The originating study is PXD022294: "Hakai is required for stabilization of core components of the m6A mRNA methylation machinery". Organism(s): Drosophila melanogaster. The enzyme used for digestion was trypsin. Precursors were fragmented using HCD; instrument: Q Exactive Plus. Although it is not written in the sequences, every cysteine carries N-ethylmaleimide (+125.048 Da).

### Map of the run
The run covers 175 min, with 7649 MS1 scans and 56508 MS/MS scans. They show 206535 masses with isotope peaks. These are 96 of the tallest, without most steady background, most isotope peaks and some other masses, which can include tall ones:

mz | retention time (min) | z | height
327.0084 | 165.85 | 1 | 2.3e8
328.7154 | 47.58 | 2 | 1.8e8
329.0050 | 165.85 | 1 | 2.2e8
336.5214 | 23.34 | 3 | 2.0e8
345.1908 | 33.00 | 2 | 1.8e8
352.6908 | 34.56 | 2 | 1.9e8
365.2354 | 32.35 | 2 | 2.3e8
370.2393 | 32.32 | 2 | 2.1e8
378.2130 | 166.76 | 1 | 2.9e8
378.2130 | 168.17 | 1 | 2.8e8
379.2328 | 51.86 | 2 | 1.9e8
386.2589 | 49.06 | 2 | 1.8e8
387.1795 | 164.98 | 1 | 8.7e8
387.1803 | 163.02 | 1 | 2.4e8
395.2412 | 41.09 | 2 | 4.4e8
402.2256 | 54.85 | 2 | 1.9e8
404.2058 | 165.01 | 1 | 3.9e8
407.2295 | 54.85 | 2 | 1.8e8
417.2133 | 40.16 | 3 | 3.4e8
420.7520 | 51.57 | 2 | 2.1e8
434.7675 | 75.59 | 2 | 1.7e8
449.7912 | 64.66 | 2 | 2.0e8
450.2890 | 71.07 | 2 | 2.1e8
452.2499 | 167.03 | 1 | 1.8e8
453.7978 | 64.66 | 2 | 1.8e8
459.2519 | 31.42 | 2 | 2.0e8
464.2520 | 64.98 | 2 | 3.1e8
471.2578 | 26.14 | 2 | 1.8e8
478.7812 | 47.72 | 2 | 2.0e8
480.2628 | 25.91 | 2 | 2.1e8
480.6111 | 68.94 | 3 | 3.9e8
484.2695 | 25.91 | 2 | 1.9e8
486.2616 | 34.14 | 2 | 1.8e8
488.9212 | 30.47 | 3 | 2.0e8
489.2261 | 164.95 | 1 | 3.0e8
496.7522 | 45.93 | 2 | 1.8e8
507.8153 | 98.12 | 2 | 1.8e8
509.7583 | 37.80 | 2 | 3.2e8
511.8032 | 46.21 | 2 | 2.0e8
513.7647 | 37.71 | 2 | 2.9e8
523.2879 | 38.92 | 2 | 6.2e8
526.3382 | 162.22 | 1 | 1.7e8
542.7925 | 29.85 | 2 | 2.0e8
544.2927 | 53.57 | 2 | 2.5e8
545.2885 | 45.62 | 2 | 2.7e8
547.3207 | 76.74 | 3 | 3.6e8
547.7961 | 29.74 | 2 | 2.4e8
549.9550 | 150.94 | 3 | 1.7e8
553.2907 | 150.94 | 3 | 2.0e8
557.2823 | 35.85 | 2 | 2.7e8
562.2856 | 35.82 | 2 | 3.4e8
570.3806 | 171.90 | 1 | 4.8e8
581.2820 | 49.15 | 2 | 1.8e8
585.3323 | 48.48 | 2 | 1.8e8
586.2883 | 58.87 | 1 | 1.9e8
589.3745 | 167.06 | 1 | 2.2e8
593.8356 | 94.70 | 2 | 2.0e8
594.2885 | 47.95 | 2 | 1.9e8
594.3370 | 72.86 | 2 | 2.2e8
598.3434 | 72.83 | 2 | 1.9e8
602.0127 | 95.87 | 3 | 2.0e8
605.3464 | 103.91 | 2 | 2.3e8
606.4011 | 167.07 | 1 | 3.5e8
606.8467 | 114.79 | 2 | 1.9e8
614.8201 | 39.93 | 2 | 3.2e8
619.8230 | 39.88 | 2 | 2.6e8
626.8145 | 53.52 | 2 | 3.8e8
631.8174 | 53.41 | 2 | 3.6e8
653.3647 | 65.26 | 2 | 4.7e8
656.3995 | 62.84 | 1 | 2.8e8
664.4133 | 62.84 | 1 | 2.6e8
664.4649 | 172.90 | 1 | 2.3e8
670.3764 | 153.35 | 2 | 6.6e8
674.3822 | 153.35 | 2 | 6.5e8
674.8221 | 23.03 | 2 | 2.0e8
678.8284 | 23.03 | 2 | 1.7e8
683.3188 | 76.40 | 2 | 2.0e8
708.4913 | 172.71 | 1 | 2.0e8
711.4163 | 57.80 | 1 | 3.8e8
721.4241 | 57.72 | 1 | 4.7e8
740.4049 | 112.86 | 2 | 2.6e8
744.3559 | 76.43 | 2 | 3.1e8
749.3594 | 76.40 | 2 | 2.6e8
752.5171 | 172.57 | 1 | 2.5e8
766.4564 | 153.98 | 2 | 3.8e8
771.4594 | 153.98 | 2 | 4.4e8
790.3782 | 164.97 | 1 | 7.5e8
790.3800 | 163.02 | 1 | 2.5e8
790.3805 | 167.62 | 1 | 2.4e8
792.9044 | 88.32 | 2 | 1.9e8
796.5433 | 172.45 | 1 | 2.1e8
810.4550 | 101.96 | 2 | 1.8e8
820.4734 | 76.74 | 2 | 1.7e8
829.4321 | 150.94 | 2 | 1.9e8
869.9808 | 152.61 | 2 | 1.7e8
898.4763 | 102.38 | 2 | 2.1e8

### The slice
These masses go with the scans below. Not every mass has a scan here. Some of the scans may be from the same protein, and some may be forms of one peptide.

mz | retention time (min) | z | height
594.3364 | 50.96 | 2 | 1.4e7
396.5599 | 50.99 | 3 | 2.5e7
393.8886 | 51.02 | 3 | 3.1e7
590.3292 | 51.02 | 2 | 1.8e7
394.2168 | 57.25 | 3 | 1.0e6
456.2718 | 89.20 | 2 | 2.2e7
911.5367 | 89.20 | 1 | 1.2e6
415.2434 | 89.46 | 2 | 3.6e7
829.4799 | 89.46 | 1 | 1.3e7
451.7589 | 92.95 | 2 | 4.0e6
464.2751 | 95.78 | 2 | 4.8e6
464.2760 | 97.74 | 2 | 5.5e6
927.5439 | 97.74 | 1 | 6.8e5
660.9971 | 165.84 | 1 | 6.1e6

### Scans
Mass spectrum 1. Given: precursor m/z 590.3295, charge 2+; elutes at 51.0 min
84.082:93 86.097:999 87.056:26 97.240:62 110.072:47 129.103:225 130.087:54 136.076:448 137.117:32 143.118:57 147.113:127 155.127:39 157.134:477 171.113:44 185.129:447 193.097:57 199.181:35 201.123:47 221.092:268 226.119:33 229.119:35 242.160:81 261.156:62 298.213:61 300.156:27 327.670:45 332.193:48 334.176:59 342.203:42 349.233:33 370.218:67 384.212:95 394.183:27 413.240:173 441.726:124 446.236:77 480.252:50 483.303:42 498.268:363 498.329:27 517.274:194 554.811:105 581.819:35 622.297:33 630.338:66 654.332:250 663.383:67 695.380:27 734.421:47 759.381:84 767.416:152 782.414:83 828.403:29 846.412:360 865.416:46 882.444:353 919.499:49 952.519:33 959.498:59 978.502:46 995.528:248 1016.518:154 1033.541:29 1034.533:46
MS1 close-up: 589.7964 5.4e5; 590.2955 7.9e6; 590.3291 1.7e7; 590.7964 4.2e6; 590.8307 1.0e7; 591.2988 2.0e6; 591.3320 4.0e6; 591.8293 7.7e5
Possible sequences: {"ALIDLHANANK": "very strong, 99%"}
Peak labels: imm(L/I) 86.097, a2 157.134, b2 185.129, y9++ 498.268, y8 882.444, y6 654.332, y9 995.528, y1-H2O 129.103, y5 517.274, b4 413.240, b10-NH3 1016.518, y7 767.416, y1 147.113, y8++ 441.726, y10++ 554.811, y7++ 384.212, imm(K-NH3) 84.082, y4 446.236, b6 663.383, y2 261.156, b3 298.213, y1-NH3 130.087, b9 919.499, y3 332.193, b7 734.421, imm(H) 110.072, int(ID-CO) 201.123, y9-NH3 978.502, y8-NH3 865.416, y6++ 327.670, int(LID) 342.203, int(ID) 229.119, p-NH3++ 581.819, b10 1033.541, int(HANA) 394.183, imm(N) 87.056

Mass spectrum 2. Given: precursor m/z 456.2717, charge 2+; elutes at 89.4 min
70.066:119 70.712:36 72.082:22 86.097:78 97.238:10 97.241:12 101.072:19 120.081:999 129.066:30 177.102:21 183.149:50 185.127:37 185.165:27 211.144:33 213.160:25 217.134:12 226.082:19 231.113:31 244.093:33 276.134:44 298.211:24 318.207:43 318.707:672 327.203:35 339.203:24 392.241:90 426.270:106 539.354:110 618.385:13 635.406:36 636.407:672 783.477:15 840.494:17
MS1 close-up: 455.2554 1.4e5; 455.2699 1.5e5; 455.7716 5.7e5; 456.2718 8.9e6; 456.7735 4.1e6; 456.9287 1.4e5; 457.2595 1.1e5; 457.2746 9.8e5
Possible sequences: {"AGFPLQLR[+10.0083]": "very strong, 99%"}
Peak labels: imm(F) 120.081, y5 636.407, y5++ 318.707, imm(P) 70.066, y4 539.354, y3 426.270, y6++ 392.241, imm(L/I) 86.097, int(PL-CO) 183.149, b3 276.134, y1 185.127, int(PL) 211.144, b2 129.066, int(PLQ) 339.203, y2 298.211, a2 101.072, y7 840.494, y6 783.477

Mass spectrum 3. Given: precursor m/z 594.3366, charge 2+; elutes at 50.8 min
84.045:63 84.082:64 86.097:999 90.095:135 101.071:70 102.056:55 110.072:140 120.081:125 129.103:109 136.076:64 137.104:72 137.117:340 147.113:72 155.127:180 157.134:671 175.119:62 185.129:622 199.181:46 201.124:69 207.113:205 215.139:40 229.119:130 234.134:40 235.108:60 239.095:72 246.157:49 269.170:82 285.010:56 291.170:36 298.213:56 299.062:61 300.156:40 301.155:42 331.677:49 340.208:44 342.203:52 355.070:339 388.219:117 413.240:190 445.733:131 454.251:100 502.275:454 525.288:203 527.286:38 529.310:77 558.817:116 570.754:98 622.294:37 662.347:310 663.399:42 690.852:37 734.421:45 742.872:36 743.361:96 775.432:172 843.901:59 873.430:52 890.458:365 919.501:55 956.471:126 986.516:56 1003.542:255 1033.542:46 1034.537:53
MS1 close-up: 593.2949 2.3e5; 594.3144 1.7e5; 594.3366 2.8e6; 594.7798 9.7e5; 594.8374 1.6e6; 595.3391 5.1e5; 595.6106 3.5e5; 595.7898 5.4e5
Compared with scan 1, this peptide measures about 8.01 Da heavier. The peaks in common include scan 1's b2, b3, b4, b7, b9 and b10. Moved by the same mass: that scan's y1 to 155.127, y2 to 269.170, y3 to 340.208, y4 to 454.251, y5 to 525.288.
Possible sequences: {"ALIDLHANANK[+8.0142]": "very strong, 99%"}
Peak labels: imm(L/I) 86.097, a2 157.134, b2 185.129, y9++ 502.275, y8 890.458, y1-H2O 137.117, y6 662.347, y9 1003.542, y5 525.288, b4 413.240, y1 155.127, y7 775.432, imm(H) 110.072, y8++ 445.733, int(ID) 229.119, y7++ 388.219, y10++ 558.817, y4 454.251, y2 269.170, int(ID-CO) 201.124, b3 298.213, y9-NH3 986.516, b9 919.501, b10 iso1 1034.537, y8-NH3 873.430, int(LID) 342.203, y6++ 331.677, b10 1033.542, b7 734.421, y3 340.208

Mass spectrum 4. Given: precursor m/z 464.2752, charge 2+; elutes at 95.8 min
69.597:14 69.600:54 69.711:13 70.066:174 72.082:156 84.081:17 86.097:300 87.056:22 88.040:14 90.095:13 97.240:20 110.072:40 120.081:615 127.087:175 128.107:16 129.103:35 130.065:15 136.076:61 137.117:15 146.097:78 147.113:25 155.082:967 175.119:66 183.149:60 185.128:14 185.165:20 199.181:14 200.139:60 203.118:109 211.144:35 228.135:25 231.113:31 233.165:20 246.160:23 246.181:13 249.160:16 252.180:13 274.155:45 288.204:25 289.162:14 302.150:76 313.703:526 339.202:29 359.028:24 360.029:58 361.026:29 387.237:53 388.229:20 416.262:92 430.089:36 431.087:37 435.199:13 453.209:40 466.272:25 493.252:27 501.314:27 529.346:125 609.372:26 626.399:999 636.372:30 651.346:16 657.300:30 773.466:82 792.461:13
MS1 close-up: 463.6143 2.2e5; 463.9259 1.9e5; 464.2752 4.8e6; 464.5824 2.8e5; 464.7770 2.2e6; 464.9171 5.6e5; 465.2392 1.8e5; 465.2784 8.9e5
Possible sequences: {"[+26.0157]-AGFPLQLR": "strong, 85%"}
Peak labels: y5 626.399, b2 155.082, imm(F) 120.081, y5++ 313.703, imm(L/I) 86.097, a2 127.087, imm(P) 70.066, y4 529.346, y3 416.262, y6 773.466, b3 302.150, y1 175.119, int(PL-CO) 183.149, y6++ 387.237, a3 274.155, int(PL) 211.144, int(PLQ) 339.202, y5-NH3 609.372, y2 288.204

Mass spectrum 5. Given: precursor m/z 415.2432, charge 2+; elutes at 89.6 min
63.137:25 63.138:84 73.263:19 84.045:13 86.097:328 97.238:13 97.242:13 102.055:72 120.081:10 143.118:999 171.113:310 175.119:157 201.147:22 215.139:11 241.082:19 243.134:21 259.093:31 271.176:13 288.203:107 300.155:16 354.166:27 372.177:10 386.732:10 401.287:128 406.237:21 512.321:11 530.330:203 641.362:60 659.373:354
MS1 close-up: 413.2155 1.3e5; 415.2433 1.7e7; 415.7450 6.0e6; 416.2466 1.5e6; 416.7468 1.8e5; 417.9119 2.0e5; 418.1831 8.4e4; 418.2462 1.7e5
Possible sequences: {"GLEELLR": "very strong, 99%"}
Peak labels: a2 143.118, y5 659.373, imm(L/I) 86.097, b2 171.113, y4 530.330, y1 175.119, y3 401.287, y2 288.203, imm(E) 102.055, y5-H2O 641.362, int(EE) 259.093, int(LEE-H2O) 354.166, p-H2O++ 406.237, int(LE) 243.134, int(EE-H2O) 241.082, b3 300.155, y2-NH3 271.176, imm(E-H2O) 84.045, y4-H2O 512.321, int(LE-CO) 215.139, y6++ 386.732, int(LEE) 372.177

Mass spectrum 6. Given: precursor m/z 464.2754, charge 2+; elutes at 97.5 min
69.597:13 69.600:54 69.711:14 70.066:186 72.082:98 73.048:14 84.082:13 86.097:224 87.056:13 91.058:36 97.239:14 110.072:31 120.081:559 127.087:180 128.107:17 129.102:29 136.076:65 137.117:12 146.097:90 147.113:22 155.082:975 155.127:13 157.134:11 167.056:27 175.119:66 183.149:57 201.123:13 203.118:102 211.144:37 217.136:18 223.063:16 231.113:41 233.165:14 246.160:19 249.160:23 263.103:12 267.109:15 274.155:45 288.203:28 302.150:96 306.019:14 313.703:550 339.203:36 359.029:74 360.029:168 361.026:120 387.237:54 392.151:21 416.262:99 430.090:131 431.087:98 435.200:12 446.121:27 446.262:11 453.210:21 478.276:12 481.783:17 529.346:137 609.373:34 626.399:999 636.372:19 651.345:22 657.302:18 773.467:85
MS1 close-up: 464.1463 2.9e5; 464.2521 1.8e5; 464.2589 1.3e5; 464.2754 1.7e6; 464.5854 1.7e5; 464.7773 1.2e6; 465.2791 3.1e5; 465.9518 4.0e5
The same precursor as scan 4, but 2 min later. The peaks in common include scan 4's y1, y2, y3, y4, y5, y5++, y6 and y6++.
Possible sequences: {"[+26.0157]-AGFPLQLR": "strong, 85%"}
Peak labels: y5 626.399, b2 155.082, imm(F) 120.081, y5++ 313.703, imm(L/I) 86.097, imm(P) 70.066, a2 127.087, y4 529.346, y3 416.262, b3 302.150, y6 773.467, y1 175.119, int(PL-CO) 183.149, y6++ 387.237, a3 274.155, int(PL) 211.144, int(PLQ) 339.203, y5-NH3 609.373, y2 288.203

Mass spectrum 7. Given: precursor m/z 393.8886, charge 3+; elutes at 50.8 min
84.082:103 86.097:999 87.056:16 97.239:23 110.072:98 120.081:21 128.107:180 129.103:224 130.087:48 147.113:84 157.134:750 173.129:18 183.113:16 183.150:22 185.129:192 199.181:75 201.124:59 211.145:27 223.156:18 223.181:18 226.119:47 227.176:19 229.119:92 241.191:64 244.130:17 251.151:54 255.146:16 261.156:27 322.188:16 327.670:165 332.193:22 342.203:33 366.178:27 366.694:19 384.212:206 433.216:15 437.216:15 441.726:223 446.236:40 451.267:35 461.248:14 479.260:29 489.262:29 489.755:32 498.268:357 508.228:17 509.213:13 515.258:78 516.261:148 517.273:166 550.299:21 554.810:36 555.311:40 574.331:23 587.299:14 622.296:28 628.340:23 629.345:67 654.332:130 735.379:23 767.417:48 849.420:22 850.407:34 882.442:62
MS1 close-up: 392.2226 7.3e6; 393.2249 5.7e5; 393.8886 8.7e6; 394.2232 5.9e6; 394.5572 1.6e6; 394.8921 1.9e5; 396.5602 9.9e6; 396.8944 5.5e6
Same neutral mass as scan 1, at another charge and at about the same time. Recurring here: scan 1's y6, y6++, y7, y7++, y8, y8++, y9++ and y10++.
Possible sequences: {"ALIDLHANANK": "very strong, 99%"}
Peak labels: imm(L/I) 86.097, a2 157.134, y9++ 498.268, y1-H2O 129.103, y8++ 441.726, y7++ 384.212, b2 185.129, y5 517.273, y6++ 327.670, y6 654.332, imm(K-NH3) 84.082, imm(H) 110.072, int(ID) 229.119, y1 147.113, int(LI-CO) 199.181, y8 882.442, int(ID-CO) 201.124, int(LH) 251.151, y1-NH3 130.087, y7 767.417, y10++ iso1 555.311, y4 446.236, y10++ 554.810, int(LID) 342.203, y9-NH3++ 489.755, int(IDLH) 479.260, y9-H2O++ 489.262, y2 261.156, int(DLH) 366.178, y3 332.193, int(LI) 227.176, int(LH-CO) 223.156, y2-NH3 244.130, int(LHA) 322.188, imm(N) 87.056, int(DLHA) 437.216, y8-NH3++ 433.216

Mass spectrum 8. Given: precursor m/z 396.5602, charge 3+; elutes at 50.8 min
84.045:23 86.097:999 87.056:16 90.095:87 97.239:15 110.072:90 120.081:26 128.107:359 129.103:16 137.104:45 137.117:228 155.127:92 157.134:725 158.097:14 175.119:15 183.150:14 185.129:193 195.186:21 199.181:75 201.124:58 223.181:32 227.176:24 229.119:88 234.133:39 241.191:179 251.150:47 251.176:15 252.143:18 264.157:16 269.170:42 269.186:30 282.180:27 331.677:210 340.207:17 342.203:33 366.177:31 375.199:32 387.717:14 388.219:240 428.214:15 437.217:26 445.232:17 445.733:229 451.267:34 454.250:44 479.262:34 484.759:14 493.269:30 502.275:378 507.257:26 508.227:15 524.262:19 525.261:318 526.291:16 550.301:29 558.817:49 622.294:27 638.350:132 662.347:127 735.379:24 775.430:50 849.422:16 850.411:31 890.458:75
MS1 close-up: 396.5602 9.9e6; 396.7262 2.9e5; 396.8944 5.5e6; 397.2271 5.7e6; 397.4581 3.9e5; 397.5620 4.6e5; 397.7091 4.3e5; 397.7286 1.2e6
Same neutral mass as scan 3, in a different charge state and at about the same time. Shared peaks include that scan's y6, y6++, y7, y7++, y8, y8++, y9++ and y10++.
Possible sequences: {"ALIDLHANANK[+8.0142]": "very strong, 99%"}
Peak labels: imm(L/I) 86.097, a2 157.134, y9++ 502.275, y7++ 388.219, y8++ 445.733, y1-H2O 137.117, y6++ 331.677, b2 185.129, y6 662.347, y1 155.127, imm(H) 110.072, int(ID) 229.119, int(LI-CO) 199.181, y8 890.458, int(ID-CO) 201.124, y7 775.430, y10++ 558.817, int(LH) 251.150, y4 454.250, y2 269.170, int(IDLH) 479.262, int(LID) 342.203, int(DLH) 366.177, y9-H2O++ 493.269, y10-NH3++ 550.301, int(DLHA) 437.217, int(LI) 227.176, y2-NH3 252.143, y3 340.207, imm(N) 87.056

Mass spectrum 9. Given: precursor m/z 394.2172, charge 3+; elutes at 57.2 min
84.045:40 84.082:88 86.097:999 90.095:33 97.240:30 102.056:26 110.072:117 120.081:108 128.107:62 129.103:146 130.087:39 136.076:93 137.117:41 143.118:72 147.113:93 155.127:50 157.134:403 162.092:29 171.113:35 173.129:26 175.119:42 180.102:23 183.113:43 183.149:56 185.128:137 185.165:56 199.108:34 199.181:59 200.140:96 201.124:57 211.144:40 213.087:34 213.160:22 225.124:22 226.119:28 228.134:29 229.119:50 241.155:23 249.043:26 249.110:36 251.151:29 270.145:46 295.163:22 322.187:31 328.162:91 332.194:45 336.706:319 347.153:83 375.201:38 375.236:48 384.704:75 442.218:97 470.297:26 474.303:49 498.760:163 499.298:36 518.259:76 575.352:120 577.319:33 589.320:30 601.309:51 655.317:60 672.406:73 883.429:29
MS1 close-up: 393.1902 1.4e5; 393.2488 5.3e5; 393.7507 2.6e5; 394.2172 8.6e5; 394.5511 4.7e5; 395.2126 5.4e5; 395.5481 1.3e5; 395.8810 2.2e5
Compared with scan 1, the neutral mass is about 0.99 Da heavier. Shared peaks include that scan's b2, y1 and y3. Shifted by that mass, divided by the ion's charge: that scan's y5 to 518.259, y6 to 655.317, y6++ to 328.162, y7++ to 384.704, y8 to 883.429.
Possible sequences: {"ALIDLHAN[+0.9840]ANK": "strong, 90%", "ALIDLHANAN[+0.9840]K": "very weak, 10%"}
Too few site-determining ions to place the modification firmly.
Peak labels, taking the likeliest candidate: imm(L/I) 86.097, a2 157.134, y9++ 498.760, y1-H2O 129.103, b2 185.128, imm(H) 110.072, y8++ 442.218, y1 147.113, y6++ 328.162, imm(K-NH3) 84.082, y5 518.259, y7++ 384.704, y6 655.317, int(ID-CO) 201.124, int(ID) 229.119, y3 332.194, y1-NH3 130.087, int(LHA) 322.187, y8 883.429, int(LH) 251.151

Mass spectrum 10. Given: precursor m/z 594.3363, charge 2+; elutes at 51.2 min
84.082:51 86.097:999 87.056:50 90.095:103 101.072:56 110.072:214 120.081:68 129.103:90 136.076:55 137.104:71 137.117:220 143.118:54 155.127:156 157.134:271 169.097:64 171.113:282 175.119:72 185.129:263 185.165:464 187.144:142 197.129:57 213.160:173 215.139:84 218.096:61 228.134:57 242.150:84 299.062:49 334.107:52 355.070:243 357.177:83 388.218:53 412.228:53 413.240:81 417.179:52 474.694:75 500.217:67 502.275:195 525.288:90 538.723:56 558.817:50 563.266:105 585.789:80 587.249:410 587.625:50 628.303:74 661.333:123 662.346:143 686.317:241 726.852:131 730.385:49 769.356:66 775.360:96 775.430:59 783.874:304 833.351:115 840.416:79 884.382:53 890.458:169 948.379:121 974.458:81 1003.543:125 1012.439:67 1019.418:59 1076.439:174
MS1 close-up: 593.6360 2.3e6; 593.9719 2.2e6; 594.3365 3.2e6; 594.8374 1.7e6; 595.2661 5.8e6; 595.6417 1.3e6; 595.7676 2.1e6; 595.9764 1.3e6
The same precursor as scan 3 and at about the same time. Shared peaks include that scan's y5, y6, y7, y7++, y8, y9, y9++ and y10++.
Possible sequences: {"ALIDLHANANK[+8.0142]": "very strong, 99%"}
Peak labels: imm(L/I) 86.097, a2 157.134, b2 185.129, y1-H2O 137.117, imm(H) 110.072, y9++ 502.275, y8 890.458, y1 155.127, y6 662.346, y9 1003.543, y5 525.288, b4 413.240, y7 775.430, y7++ 388.218, imm(N) 87.056, y10++ 558.817

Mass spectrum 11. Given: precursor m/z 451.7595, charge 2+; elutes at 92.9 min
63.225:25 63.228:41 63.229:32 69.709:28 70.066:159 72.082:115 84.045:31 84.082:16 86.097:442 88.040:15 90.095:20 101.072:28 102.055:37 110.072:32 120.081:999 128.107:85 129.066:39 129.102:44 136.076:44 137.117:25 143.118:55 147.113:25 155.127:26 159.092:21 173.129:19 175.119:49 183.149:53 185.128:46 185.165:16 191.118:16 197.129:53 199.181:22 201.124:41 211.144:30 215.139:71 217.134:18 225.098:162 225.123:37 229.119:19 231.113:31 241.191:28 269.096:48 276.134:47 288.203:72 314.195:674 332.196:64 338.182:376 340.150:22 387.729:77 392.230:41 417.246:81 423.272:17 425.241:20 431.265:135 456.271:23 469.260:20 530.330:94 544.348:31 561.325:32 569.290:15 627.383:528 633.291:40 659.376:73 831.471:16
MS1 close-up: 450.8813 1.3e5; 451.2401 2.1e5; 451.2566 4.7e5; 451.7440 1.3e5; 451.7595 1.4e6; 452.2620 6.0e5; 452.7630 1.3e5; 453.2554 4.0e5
Relative to scan 2, the neutral mass is about 9.02 Da lighter. The peaks in common include scan 2's b2 and b3. Moved by the same mass, divided by the ion's charge: that scan's y3 to 417.246, y4 to 530.330, y5 to 627.383, y5++ to 314.195, y6++ to 387.729.
Possible sequences: {"AGFPLQ[+0.9840]LR": "very strong, 99%"}
Peak labels: imm(F) 120.081, y5++ 314.195, y5 627.383, imm(L/I) 86.097, imm(P) 70.066, y4 530.330, y3 417.246, y6++ 387.729, y2 288.203, int(PL-CO) 183.149, y1 175.119, b3 276.134, b2 129.066, int(PL) 211.144, a2 101.072, y7 831.471

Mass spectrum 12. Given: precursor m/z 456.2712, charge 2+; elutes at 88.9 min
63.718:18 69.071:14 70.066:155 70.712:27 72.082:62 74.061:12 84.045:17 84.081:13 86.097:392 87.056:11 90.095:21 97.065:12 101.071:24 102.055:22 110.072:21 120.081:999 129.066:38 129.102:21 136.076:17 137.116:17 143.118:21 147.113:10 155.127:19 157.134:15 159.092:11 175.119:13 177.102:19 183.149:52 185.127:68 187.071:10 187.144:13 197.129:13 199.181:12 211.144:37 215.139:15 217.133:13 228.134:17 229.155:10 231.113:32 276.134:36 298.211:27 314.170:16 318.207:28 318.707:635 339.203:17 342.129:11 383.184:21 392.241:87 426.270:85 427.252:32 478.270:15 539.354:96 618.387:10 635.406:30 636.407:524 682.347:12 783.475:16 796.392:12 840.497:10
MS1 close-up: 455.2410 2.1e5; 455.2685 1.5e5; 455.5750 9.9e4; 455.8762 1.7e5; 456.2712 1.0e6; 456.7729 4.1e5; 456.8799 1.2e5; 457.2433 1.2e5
Same precursor as scan 2 and at about the same time. Shared peaks include scan 2's y2, y3, y4, y5, y5++, y6, y6++ and y7.
Possible sequences: {"AGFPLQLR[+10.0083]": "very strong, 99%"}
Peak labels: imm(F) 120.081, y5++ 318.707, y5 636.407, imm(L/I) 86.097, imm(P) 70.066, y4 539.354, y6++ 392.241, y3 426.270, y1 185.127, int(PL-CO) 183.149, b2 129.066, int(PL) 211.144, b3 276.134, y2 298.211, a2 101.071, int(PLQ) 339.203, imm(Q-NH3) 84.045, y6 783.475, y7 840.497

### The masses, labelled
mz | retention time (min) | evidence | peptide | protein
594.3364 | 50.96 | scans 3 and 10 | ALIDLHANANK[+8.0142] | RanGAP
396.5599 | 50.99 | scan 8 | ALIDLHANANK[+8.0142] | RanGAP
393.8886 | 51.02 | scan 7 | ALIDLHANANK | RanGAP
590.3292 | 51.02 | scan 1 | ALIDLHANANK | RanGAP
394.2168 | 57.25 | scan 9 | ALIDLHAN[+0.9840]ANK (site uncertain) | RanGAP
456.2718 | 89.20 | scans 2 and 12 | AGFPLQLR[+10.0083] | RanGAP
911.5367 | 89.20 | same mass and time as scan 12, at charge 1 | AGFPLQLR[+10.0083] | RanGAP
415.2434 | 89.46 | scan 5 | GLEELLR | RanGAP
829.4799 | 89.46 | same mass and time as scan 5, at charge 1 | GLEELLR | RanGAP
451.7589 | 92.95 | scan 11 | AGFPLQ[+0.9840]LR | RanGAP
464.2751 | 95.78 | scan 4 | [+26.0157]-AGFPLQLR | RanGAP
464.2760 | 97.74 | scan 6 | [+26.0157]-AGFPLQLR | RanGAP
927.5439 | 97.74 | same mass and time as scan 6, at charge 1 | [+26.0157]-AGFPLQLR | RanGAP
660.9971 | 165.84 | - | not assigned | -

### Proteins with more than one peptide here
- Scans 1, 2, 3, 4, 5, 6, 7, 8, 9, 10, 11 and 12: 3 peptides of Ran GTPase-activating protein (RanGAP, Q9VIW3). These scans cover residues 127-133 and 161-179 of its 596 residues.